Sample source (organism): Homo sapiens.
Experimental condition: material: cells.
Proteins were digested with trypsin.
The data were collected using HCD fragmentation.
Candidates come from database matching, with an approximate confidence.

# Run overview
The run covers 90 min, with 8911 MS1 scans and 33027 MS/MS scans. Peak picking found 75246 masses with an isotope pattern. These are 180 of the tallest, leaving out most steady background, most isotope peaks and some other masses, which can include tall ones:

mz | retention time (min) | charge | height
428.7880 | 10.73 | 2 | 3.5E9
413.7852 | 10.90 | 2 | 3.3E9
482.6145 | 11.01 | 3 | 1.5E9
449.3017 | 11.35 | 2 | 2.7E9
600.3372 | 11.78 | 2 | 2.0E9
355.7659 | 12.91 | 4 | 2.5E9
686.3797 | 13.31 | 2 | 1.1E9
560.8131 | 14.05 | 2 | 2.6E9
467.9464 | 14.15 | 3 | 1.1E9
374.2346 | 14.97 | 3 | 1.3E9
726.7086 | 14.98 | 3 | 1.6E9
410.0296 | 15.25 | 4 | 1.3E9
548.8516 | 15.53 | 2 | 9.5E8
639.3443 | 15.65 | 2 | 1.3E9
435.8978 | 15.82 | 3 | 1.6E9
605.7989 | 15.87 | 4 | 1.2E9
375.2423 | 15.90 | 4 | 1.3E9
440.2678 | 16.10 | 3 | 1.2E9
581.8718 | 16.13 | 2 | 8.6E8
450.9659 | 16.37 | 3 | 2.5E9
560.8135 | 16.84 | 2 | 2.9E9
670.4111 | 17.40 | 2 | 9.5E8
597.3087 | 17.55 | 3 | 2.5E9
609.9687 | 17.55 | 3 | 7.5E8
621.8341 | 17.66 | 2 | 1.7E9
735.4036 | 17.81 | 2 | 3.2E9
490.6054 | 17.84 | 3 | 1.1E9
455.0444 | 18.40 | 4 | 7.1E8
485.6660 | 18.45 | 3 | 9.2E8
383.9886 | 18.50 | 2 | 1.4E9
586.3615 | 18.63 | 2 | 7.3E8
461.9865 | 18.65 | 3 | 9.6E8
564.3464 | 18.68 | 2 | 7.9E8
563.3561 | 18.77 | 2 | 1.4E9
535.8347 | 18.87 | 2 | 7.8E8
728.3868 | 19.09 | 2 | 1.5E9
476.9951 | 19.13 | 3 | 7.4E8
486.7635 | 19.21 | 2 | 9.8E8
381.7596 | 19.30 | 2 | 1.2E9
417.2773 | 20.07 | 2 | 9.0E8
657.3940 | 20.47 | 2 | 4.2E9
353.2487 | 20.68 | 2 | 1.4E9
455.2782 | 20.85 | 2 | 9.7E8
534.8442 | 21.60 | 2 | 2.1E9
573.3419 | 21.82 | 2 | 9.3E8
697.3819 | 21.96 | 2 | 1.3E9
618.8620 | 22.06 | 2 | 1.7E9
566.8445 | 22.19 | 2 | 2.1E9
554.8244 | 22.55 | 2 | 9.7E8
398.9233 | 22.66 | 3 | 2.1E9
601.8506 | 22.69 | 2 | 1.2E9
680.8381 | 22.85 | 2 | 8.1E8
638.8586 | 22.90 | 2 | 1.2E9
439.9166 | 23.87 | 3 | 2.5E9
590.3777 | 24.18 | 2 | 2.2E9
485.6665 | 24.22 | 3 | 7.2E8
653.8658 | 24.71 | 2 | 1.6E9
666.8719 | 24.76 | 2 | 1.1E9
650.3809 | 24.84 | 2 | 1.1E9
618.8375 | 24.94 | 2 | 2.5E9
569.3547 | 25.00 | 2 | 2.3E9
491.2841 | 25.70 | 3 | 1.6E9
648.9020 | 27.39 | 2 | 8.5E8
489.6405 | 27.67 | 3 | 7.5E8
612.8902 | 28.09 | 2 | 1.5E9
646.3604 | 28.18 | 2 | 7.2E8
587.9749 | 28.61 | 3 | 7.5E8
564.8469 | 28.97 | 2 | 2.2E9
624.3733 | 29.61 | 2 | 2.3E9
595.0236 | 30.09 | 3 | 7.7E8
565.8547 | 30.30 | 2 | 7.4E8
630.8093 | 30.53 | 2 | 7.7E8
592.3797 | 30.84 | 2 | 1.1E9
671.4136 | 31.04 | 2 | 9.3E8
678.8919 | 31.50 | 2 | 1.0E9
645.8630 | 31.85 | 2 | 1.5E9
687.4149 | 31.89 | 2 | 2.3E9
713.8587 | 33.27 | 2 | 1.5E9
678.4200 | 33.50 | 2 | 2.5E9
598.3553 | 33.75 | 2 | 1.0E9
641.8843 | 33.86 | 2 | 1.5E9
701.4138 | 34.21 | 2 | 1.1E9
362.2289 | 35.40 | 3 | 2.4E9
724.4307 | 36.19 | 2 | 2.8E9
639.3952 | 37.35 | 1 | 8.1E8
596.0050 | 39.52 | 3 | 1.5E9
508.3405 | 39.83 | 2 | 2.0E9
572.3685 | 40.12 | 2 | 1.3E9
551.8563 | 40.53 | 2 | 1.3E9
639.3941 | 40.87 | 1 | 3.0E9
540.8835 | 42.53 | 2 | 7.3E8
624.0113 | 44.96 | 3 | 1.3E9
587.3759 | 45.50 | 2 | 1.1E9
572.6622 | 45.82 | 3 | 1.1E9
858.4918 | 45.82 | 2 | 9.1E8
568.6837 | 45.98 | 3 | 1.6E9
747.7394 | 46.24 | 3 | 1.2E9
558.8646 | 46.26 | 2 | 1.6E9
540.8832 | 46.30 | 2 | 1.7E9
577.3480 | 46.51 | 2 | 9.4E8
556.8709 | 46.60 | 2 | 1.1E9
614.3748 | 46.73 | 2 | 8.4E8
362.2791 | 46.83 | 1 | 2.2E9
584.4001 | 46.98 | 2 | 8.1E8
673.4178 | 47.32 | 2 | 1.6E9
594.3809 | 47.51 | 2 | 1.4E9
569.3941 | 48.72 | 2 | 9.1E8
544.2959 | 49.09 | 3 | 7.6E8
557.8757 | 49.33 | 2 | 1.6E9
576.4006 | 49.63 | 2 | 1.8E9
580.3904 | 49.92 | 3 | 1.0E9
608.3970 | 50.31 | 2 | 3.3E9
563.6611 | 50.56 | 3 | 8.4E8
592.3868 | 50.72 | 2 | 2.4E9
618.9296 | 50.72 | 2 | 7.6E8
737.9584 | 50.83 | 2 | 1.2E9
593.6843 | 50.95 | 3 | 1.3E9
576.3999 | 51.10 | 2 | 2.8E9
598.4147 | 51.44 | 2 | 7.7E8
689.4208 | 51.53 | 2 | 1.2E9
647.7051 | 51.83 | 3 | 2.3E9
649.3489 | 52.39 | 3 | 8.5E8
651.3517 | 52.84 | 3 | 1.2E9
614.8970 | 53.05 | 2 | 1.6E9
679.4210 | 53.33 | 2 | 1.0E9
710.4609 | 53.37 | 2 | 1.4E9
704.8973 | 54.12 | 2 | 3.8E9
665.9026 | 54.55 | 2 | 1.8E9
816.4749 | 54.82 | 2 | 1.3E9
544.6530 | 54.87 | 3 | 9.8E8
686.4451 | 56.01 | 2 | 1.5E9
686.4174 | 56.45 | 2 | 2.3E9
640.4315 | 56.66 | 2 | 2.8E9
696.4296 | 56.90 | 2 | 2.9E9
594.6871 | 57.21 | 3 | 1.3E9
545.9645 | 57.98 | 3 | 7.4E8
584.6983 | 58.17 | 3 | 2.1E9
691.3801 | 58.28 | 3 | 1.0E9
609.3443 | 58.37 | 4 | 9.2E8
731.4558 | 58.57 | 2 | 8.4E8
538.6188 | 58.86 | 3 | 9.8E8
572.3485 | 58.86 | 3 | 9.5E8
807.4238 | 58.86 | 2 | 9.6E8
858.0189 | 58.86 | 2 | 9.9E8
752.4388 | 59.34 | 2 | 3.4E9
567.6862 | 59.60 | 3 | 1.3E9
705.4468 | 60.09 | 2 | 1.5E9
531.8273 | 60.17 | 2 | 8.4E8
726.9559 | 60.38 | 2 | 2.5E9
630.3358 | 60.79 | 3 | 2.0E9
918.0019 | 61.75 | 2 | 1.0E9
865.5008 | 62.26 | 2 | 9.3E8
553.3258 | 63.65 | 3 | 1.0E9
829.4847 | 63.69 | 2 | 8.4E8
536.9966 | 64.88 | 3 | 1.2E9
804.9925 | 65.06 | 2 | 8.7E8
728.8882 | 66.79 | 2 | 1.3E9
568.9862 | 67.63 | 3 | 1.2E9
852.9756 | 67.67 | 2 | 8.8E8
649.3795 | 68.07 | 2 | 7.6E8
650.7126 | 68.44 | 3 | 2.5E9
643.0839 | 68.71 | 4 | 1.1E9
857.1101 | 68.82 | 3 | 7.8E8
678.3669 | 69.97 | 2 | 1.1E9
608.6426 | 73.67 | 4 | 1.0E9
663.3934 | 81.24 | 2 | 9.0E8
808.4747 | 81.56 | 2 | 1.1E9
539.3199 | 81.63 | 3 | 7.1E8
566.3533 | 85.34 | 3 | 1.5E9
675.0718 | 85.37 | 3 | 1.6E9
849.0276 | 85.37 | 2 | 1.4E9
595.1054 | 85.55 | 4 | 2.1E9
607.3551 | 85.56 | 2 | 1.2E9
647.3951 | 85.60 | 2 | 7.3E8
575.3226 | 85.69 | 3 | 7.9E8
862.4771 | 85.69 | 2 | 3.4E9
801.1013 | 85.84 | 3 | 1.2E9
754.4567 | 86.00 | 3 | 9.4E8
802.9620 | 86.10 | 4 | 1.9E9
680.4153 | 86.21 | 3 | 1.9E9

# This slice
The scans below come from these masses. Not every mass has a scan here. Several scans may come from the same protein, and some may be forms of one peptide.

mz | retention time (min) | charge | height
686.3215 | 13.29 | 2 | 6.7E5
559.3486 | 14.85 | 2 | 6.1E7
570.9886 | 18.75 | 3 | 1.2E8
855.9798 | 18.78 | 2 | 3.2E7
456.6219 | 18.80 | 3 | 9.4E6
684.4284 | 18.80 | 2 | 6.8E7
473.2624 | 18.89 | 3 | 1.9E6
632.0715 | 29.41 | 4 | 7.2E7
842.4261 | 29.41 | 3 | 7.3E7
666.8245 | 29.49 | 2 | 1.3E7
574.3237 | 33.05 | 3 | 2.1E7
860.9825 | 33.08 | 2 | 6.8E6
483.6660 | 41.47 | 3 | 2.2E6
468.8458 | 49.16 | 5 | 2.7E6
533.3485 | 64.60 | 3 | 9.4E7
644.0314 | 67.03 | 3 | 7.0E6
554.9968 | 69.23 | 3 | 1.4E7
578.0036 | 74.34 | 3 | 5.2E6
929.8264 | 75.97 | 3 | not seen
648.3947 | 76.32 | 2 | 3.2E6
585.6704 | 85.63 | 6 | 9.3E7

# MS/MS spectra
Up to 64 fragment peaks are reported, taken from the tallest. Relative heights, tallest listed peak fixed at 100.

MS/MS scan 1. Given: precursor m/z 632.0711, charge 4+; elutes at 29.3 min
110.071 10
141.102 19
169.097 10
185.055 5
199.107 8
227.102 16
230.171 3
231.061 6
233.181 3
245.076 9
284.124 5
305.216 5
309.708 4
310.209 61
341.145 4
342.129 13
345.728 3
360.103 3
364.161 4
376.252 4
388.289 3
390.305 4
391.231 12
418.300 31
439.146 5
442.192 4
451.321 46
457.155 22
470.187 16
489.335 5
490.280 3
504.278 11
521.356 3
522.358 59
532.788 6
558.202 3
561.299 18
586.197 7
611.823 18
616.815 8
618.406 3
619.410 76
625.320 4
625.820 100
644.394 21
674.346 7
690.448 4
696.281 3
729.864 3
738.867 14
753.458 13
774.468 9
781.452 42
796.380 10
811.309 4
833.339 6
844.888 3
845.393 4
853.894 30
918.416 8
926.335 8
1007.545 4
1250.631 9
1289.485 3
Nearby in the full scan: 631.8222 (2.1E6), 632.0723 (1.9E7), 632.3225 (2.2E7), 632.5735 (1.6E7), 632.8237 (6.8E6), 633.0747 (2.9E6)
Candidate sequences:
1. (tmtpro)-LPEHPEGGEPEDDEAPAK(tmtpro) (0.99)
Peak identities: b9 2+ 625.820, y3 619.410, y3 2+ 310.209, y2 522.358, y1 451.321, b4 781.452, b1 418.300, b13 2+ 853.894, int PEDD 457.155, b3 644.394, int AP-CO 141.102, b8 2+ 561.299, int PEGGE 470.187, int PE 227.102, b11 2+ 738.867, a4 753.458, int PED 342.129, b4 2+ 391.231, b6 2+ 504.278, int AP 169.097, immonium H 110.071, b12 2+ 796.380, b9 1250.631, int ED 245.076, b9-H2O 2+ 616.815, int PE-CO 199.107, b14 2+ 918.416, b10 2+ 674.346, int PEDDE 586.197, int DD 231.061, b7 2+ 532.788, tag ion 305.216, int PEG 284.124, int PEGG 341.145, a1 390.305, y4 690.448, int PEH 364.161, b13-H2O 2+ isotope 845.393, b6 1007.545, int EDD 360.103, b13-H2O 2+ 844.888, y4 2+ 345.728, b11-H2O 2+ 729.864

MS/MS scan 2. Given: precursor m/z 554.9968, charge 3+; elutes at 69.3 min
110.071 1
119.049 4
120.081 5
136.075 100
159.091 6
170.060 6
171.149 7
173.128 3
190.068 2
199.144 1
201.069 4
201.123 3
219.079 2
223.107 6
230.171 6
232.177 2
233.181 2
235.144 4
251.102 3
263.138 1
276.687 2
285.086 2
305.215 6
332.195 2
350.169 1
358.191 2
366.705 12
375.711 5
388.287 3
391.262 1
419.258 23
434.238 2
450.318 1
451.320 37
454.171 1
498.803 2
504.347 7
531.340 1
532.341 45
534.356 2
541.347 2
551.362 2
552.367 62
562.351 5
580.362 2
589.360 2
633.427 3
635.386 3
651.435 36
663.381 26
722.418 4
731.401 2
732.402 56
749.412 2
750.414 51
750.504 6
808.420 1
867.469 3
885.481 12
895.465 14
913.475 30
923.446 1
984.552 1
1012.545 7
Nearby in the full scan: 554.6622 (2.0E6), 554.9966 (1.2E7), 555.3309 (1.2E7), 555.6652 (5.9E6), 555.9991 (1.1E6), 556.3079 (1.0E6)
Candidate sequences:
1. (tmtpro)-NLMSYVVTK(tmtpro) (0.99)
Peak identities: immonium Y 136.075, y2 552.367, b4-H2O 732.402, b4 750.414, b2 532.341, y1 451.320, y3 651.435, b5 913.475, b3 663.381, b1 419.258, b5-H2O 895.465, a5 885.481, a2 504.347, int VV-CO 171.149, b6 1012.545, tag ion 305.215, y4 750.504, int SY-CO 223.107, int MS-H2O 201.069, int YV-CO 235.144, a4 722.418, int SY 251.102, a3 635.386, y3-H2O 633.427, int VT-CO 173.128, int VT 201.123, y2 2+ 276.687, y2-H2O 534.356, int MS 219.079, a6 984.552, a1 391.262, int SYV 350.169, int VV 199.144, int YV 263.138

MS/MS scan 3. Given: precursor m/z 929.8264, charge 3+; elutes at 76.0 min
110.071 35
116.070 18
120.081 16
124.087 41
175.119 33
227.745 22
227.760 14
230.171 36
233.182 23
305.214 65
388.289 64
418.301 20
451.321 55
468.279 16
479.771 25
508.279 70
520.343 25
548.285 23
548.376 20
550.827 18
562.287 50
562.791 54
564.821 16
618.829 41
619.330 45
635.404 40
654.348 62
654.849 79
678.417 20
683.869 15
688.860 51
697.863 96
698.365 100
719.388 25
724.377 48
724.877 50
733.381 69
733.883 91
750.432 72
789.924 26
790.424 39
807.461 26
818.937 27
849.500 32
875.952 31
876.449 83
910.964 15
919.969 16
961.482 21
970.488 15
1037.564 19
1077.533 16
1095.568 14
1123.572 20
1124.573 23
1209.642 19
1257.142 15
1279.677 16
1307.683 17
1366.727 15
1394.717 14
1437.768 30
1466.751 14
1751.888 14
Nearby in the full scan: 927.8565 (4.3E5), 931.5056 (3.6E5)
Candidate sequences:
1. (tmtpro)-DRPSFSEIASALGDSTVDSK(tmtpro)P (0.99)
Peak identities: b10 2+ isotope 698.365, b10 2+ 697.863, b11 2+ isotope 733.883, b9 2+ isotope 654.849, y4 750.432, b11 2+ 733.381, tag ion 305.214, b9 2+ 654.348, b7 2+ isotope 562.791, b10-H2O 2+ 688.860, b7 2+ 562.287, b11-NH3 2+ 724.877, b11-H2O 2+ 724.377, b8 2+ isotope 619.330, b8 2+ 618.829, y3 635.404, b12 2+ isotope 790.424, y5 849.500, b14 2+ 875.952, b12 2+ 789.924, b7 isotope 1124.573, b16-NH3 2+ 961.482, b7 1123.572, y2 548.376, y9 1209.642, y7 1037.564, y1 116.070, b9 1307.683, immonium F 120.081, a10 1366.727, b15-NH3 2+ 910.964, b10 1394.717, a7 1095.568

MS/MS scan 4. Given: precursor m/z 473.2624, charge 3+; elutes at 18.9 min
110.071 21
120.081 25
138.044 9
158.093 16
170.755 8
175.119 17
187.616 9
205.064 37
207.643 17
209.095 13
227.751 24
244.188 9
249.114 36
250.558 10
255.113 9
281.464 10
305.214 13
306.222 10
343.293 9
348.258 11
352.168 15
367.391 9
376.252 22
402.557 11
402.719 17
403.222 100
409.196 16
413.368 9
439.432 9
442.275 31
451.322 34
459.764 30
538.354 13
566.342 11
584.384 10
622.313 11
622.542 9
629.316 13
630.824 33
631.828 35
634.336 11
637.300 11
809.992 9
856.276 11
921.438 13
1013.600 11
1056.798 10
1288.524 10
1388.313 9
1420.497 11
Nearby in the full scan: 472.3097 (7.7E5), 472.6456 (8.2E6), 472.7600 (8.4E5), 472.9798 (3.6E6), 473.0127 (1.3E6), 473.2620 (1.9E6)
Candidate sequences: no confident match

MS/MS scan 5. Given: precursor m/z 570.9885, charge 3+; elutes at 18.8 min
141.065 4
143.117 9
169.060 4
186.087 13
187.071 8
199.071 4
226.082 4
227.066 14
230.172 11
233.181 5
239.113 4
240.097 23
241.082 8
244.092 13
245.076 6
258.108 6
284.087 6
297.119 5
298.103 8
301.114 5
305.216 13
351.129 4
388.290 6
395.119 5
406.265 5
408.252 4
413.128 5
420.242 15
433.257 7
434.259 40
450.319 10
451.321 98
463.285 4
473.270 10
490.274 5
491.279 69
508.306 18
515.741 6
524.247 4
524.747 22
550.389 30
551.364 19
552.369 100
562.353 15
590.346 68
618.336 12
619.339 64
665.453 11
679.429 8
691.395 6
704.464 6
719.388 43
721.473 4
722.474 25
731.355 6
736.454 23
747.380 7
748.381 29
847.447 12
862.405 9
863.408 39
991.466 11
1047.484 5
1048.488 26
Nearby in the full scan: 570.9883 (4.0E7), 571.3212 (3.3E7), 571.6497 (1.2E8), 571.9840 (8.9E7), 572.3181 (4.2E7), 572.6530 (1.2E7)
Candidate sequences:
1. (tmtpro)-DAVEQQGEVK(tmtpro) (0.99)
Peak identities: y1 451.321, b2 491.279, b3 590.346, b4 719.388, y2 550.389, y4 736.454, b1 420.242, a3 562.353, tag ion 305.216, b5 847.447, b2-H2O 473.270, y3 679.429, a4 691.395, a2 463.285
Likely co-fragmented peptide: (tmtpro)-EGQEDQGLTK(tmtpro) (3+), giving y2 552.369, b3 619.339, y3 665.453, y4 722.474, b4 748.381, b5 863.408, b6 991.466, b7 1048.488

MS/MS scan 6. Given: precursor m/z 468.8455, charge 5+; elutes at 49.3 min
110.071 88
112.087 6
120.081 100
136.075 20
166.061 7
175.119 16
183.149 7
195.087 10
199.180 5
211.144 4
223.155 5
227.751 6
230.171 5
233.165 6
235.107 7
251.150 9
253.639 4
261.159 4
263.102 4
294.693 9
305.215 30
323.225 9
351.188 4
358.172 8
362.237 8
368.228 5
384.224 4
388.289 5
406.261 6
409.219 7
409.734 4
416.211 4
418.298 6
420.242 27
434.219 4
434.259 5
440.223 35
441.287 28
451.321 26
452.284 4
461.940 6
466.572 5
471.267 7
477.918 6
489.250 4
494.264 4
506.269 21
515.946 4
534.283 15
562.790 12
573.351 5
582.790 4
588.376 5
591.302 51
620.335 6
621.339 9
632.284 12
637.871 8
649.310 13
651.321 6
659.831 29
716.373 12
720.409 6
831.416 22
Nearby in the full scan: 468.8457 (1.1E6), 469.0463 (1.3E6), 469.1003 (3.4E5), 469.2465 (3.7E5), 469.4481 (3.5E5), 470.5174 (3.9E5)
Candidate sequences:
1. (tmtpro)-DNDFLLHGHRPPMPSFR (0.99)
Peak identities: immonium F 120.081, immonium H 110.071, y10 2+ 591.302, y11 3+ 440.223, tag ion 305.215, y11 2+ 659.831, b1 420.242, y7 831.416, y4 506.269, y1 175.119, b2 534.283, b3 649.310, b3-NH3 632.284, y12 2+ 716.373, y9 2+ 562.790, int HG 195.087, int LH 251.150, y3 409.219, int SF 235.107, int FL-CO 233.165, y12 3+ 477.918, y11-NH3 2+ 651.321, immonium R-NH3 112.087, int LH-CO 223.155, int GHR 351.188, int FL 261.159, y7 2+ 416.211, int DF 263.102, y10-NH3 2+ 582.790, y4 2+ 253.639, y8 2+ 494.264, y4-NH3 489.250

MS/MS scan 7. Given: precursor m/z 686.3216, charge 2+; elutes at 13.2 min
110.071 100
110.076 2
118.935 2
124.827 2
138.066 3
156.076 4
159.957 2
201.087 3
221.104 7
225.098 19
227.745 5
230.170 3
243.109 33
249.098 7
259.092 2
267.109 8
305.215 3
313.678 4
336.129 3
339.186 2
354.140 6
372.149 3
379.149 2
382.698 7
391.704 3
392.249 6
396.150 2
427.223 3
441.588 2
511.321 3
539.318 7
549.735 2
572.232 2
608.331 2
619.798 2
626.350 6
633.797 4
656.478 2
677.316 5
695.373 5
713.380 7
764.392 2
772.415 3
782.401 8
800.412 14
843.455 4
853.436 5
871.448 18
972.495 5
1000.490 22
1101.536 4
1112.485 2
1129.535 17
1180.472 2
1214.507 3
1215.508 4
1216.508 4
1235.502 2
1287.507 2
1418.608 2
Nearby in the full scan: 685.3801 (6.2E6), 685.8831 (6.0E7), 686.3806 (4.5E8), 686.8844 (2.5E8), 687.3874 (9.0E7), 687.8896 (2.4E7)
Candidate sequences:
1. (tmtpro)-SFSSSAEEHS (0.99)
Peak identities: immonium H 110.071, y2 243.109, b7 1000.490, y2-H2O 225.098, b6 871.448, b8 1129.535, b5 800.412, b5-H2O 782.401, int EH 267.109, int EH-H2O 249.098, b4 713.380, b2 539.318, b3 626.350, b1 392.249, y3-H2O 354.140, b4-H2O 695.373, b6-H2O 853.436, prec-H2O 2+ 677.316, a7 972.495, a8 1101.536, b9 2+ 633.797, a6 843.455, int AE 201.087, a5 772.415, a2 511.321, tag ion 305.215, y3 372.149, b3-H2O 608.331, int EE 259.092, int EEH 396.150, y5 572.232

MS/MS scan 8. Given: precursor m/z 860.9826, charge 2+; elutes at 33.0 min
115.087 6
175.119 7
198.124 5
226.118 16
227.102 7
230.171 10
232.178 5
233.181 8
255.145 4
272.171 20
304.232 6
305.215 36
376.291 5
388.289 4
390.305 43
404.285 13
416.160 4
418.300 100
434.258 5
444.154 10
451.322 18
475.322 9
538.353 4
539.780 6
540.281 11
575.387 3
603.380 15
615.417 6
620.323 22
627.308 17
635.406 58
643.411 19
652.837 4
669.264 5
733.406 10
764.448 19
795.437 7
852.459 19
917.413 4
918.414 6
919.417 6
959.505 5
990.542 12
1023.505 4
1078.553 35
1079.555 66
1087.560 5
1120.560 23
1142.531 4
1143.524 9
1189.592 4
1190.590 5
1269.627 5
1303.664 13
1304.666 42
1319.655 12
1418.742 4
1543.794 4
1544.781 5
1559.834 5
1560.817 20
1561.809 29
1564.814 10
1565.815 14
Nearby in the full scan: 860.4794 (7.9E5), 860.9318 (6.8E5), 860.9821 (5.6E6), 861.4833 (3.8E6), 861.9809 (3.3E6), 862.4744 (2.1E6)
Candidate sequences:
1. (tmtpro)-LPQPEGC(cam)PSK(tmtpro) (0.99)
Peak identities: b1 418.300, y3 635.406, a1 390.305, tag ion 305.215, y7 1078.553, b3 643.411, y5 852.459, y1 451.322, y9 1303.664, int PEGC(cam) 444.154, y4 795.437, a3 615.417, y7 2+ 539.780, int PQPEGC(cam) 669.264, y8-NH3 isotope 1190.590, y2 538.353, y8-NH3 1189.592

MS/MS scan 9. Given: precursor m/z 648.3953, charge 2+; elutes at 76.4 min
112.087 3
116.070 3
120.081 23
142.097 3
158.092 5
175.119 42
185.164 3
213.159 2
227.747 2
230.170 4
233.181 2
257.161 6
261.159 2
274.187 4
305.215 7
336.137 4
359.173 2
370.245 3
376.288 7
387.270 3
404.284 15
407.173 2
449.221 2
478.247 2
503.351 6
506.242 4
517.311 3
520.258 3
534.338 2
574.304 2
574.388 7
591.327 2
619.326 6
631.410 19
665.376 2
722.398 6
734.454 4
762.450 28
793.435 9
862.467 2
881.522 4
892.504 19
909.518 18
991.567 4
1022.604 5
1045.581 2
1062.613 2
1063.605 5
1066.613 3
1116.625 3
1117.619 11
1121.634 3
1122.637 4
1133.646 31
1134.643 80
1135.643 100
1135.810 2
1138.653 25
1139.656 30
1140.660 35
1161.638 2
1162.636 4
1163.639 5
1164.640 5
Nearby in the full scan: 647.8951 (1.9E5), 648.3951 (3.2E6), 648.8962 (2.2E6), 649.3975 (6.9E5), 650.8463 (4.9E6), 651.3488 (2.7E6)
Candidate sequences:
1. (tmtpro)-VVAGMFLVR (0.99)
Peak identities: y1 175.119, b5 762.450, immonium F 120.081, b4 631.410, y8 892.504, b6 909.518, b1 404.284, y7 793.435, a1 376.288, b3 574.388, tag ion 305.215, y2-NH3 257.161, b2 503.351, y6 722.398, y1-NH3 158.092, b7 1022.604, int GMF 336.137, a5 734.454, y2 274.187, a6 881.522, y3 387.270, y3-NH3 370.245, y4-NH3 517.311, immonium R-NH3 112.087, y4 534.338, int AGMF 407.173, y5 665.376, int VAGM 359.173, int GMFL 449.221

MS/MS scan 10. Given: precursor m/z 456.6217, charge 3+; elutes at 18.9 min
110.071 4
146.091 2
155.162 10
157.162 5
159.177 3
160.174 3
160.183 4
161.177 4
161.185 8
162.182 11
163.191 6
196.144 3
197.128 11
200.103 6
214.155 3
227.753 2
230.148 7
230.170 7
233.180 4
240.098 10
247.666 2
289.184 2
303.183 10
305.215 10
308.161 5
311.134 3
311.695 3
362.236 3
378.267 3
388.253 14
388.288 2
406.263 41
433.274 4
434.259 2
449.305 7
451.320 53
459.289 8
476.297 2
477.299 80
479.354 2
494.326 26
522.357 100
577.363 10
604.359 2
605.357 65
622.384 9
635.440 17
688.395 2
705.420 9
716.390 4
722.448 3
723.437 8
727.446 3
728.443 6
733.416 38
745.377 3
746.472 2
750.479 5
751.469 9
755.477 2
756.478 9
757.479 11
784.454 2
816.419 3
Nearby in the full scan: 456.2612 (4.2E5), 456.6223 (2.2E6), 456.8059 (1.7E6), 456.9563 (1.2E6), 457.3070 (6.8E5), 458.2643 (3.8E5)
Candidate sequences:
1. (tmtpro)-TAQQIAK(tmtpro) (0.99)
Peak identities: y2 522.357, b2 477.299, b3 605.357, y1 451.320, b1 406.263, b4 733.416, y3 635.440, a3 577.363, tag ion 305.215, a4 705.420, b2-H2O 459.289, a2 449.305, int AQ 200.103, b4-NH3 716.390, a1 378.267, y4-NH3 746.472

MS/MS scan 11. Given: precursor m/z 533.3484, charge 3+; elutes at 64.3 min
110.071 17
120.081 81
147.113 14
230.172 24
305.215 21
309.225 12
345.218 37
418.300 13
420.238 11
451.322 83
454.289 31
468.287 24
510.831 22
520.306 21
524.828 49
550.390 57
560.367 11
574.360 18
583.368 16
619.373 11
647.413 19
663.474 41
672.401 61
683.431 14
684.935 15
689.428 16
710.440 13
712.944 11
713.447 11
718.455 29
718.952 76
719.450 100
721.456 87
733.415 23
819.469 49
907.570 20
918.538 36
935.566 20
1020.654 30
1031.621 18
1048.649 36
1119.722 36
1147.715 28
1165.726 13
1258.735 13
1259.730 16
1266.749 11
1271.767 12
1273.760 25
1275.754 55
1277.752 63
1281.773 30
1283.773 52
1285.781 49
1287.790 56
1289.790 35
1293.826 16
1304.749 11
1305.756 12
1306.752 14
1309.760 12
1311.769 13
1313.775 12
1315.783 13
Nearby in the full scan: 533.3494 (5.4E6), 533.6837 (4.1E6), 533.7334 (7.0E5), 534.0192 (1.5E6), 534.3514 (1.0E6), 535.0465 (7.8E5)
Candidate sequences:
1. (tmtpro)-LRDFVLVK(tmtpro) (0.99)
Peak identities: y1 451.322, immonium F 120.081, b3-NH3 672.401, y2 550.390, b6 2+ 524.828, b4-NH3 819.469, y3 663.474, b3 2+ 345.218, a7 1119.722, b6 1048.649, b5-NH3 918.538, a6 1020.654, b7 1147.715, b5 2+ 468.287, tag ion 305.215, b5 935.566, a5 907.570, b7 2+ 574.360, b6-NH3 1031.621, b3 689.428, b1 418.300

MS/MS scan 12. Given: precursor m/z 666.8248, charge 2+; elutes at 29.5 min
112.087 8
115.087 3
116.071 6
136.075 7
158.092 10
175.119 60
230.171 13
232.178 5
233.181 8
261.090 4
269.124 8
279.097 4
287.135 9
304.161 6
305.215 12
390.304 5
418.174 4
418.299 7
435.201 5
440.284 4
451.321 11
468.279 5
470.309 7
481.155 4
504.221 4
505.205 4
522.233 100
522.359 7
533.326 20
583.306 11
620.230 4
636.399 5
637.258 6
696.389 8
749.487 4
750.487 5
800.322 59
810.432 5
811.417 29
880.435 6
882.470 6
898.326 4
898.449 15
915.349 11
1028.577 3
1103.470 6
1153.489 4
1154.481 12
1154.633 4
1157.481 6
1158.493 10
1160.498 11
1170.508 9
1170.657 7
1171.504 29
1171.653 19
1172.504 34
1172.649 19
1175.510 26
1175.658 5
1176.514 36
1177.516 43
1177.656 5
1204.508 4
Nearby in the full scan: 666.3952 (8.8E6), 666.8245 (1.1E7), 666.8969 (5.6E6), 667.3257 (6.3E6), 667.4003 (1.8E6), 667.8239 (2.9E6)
Candidate sequences:
1. (tmtpro)-LDYDSMER (0.99)
Peak identities: y4 522.233, y1 175.119, y6 800.322, b4 811.417, b2 533.326, b5 898.449, tag ion 305.215, y7 915.349, y1-NH3 158.092, y2-NH3 287.135, immonium R-NH3 112.087, b3 696.389, b1 418.299, immonium Y 136.075, b5-H2O 880.435, y2 304.161, y5 637.258, a1 390.304, y3 435.201, y4-NH3 505.205, y7-NH3 898.326, int DYDS 481.155, int DY 279.097, y3-NH3 418.174, y4-H2O 504.221, y5-NH3 620.230, int ME 261.090

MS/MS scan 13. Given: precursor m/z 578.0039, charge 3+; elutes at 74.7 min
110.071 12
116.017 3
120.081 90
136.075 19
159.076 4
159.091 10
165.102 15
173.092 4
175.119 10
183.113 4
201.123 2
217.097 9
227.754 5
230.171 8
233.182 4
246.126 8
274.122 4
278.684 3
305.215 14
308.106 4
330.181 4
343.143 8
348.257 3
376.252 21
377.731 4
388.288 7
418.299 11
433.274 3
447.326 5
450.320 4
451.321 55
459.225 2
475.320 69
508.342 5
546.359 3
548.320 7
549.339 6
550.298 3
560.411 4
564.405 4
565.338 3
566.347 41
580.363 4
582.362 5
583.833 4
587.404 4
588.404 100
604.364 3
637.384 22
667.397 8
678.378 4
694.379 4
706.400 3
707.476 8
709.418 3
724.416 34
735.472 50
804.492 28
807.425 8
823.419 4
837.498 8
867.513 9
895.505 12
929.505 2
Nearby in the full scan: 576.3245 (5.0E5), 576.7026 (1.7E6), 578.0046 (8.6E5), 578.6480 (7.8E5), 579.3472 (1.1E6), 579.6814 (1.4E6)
Candidate sequences:
1. (tmtpro)-AVIFC(cam)LSADK(tmtpro) (0.99)
Peak identities: b3 588.404, immonium F 120.081, b2 475.320, y1 451.321, b4 735.472, y2 566.347, y4 724.416, y3 637.384, b1 376.252, tag ion 305.215, b5 895.505, a5 867.513, y5 837.498, a4 707.476, int C(cam)L-CO 246.126, a2 447.326, int FC(cam) 308.106, a3 560.411, int SA 159.076, int C(cam)L 274.122, int LS-H2O 183.113, a1 348.257, y4-H2O 706.400, int LS 201.123

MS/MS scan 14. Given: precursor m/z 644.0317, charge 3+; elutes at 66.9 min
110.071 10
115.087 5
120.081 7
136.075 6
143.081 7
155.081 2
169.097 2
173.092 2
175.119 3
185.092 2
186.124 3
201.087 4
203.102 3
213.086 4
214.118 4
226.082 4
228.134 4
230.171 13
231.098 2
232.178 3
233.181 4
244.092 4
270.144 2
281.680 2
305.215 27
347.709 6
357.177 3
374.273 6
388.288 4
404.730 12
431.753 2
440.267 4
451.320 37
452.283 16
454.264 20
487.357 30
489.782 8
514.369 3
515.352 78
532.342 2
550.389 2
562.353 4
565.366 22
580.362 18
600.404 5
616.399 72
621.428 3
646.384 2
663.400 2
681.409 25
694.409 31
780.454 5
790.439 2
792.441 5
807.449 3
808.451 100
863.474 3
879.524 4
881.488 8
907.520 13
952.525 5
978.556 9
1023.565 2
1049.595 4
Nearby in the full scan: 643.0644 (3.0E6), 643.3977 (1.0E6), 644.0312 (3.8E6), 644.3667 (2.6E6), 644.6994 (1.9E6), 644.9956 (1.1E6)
Candidate sequences:
1. (tmtpro)-FLENVAAAETEK(tmtpro) (0.99)
Peak identities: b4 808.451, y1 451.320, b3 694.409, tag ion 305.215, y3 681.409, b2 565.366, y2 580.362, b1 452.283, b5 907.520, b6 978.556, y5 881.488, immonium F 120.081, int AA 143.081, a4 780.454, y6 952.525, int AA-CO 115.087, y4-H2O 792.441, b7 1049.595, y2-H2O 562.353, int EN 244.092, int AE 201.087, int EN-H2O 226.082, int ET-H2O 213.086, a5 879.524, int NV 214.118, int LEN 357.177, int NV-CO 186.124, int ET-CO 203.102, y5-H2O 863.474, b4-H2O 790.439, y2-H2O 2+ 281.680, int AE-CO 173.092, y7 1023.565, y3-H2O 663.400, int ET 231.098

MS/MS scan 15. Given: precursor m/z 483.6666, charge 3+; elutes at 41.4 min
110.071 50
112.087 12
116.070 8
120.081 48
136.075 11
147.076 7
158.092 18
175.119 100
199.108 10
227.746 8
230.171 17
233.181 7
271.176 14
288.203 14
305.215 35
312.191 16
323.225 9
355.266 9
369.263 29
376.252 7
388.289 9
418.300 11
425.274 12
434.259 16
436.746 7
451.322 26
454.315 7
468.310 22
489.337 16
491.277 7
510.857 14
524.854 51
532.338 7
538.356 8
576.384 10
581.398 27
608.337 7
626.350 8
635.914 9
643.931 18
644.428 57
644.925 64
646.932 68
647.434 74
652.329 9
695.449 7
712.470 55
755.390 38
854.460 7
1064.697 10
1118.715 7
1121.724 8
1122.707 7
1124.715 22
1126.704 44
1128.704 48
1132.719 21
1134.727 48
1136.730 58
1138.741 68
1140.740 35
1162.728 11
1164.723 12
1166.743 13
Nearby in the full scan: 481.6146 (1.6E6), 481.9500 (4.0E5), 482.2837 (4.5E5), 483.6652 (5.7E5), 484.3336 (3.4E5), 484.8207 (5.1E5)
Candidate sequences:
1. (tmtpro)-K(tmtpro)PTLILR (0.98)
Peak identities: y1 175.119, y6 712.470, b4 2+ 524.854, tag ion 305.215, b1 2+ 369.263, b5 2+ 581.398, b3 2+ 468.310, y1-NH3 158.092, int PTL 312.191, y2 288.203, y2-NH3 271.176, immonium R-NH3 112.087, int PTLI 425.274, int PTLIL 538.356, y6-NH3 695.449

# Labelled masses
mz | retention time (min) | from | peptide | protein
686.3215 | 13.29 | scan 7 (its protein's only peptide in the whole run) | (tmtpro)-SFSSSAEEHS | SGTB (rests on one peptide)
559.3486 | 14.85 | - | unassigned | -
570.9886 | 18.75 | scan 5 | (tmtpro)-DAVEQQGEVK(tmtpro) | LYAR
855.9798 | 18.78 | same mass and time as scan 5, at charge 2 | (tmtpro)-DAVEQQGEVK(tmtpro) | LYAR
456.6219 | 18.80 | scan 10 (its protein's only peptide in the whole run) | (tmtpro)-TAQQIAK(tmtpro) | RBM10 (or a close relative) (rests on one peptide)
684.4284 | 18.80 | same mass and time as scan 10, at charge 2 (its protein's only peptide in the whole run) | (tmtpro)-TAQQIAK(tmtpro) | RBM10 (or a close relative) (rests on one peptide)
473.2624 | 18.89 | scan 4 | unassigned | -
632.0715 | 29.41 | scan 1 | (tmtpro)-LPEHPEGGEPEDDEAPAK(tmtpro) | LYAR
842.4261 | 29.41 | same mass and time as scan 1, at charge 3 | (tmtpro)-LPEHPEGGEPEDDEAPAK(tmtpro) | LYAR
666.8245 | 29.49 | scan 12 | (tmtpro)-LDYDSMER | FHOD1
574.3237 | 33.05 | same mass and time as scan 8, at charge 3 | (tmtpro)-LPQPEGC(cam)PSK(tmtpro) | PTK7
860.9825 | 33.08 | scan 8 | (tmtpro)-LPQPEGC(cam)PSK(tmtpro) | PTK7
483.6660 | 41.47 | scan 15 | (tmtpro)-K(tmtpro)PTLILR | FHOD1
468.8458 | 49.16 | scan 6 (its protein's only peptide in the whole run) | (tmtpro)-DNDFLLHGHRPPMPSFR | ADIPOR2 (rests on one peptide)
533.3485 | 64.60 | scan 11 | (tmtpro)-LRDFVLVK(tmtpro) | HAT1
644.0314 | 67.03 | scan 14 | (tmtpro)-FLENVAAAETEK(tmtpro) | FHOD1
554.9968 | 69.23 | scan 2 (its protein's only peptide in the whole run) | (tmtpro)-NLMSYVVTK(tmtpro) | LETMD1 (rests on one peptide)
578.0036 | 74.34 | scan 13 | (tmtpro)-AVIFC(cam)LSADK(tmtpro) | DSTN
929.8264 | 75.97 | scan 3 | (tmtpro)-DRPSFSEIASALGDSTVDSK(tmtpro)P | PTK7
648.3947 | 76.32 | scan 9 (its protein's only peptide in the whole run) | (tmtpro)-VVAGMFLVR | RIN3 (rests on one peptide)
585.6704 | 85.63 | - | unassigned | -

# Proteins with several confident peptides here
- Scans 1 and 5: 2 peptides of Cell growth-regulating nucleolar protein (LYAR, Q9NX58). These scans cover residues 176-185 and 289-306 of its 379 residues.
- Scans 3 and 8: 2 peptides of Inactive tyrosine-protein kinase 7 (PTK7, Q13308). These scans cover residues 1026-1035 and 1050-1070 of its 1070 residues.
- Scans 12, 14 and 15: 3 peptides of FH1/FH2 domain-containing protein 1 (FHOD1, Q9Y613). These scans cover residues 107-113, 443-454 and 788-795 of its 1164 residues.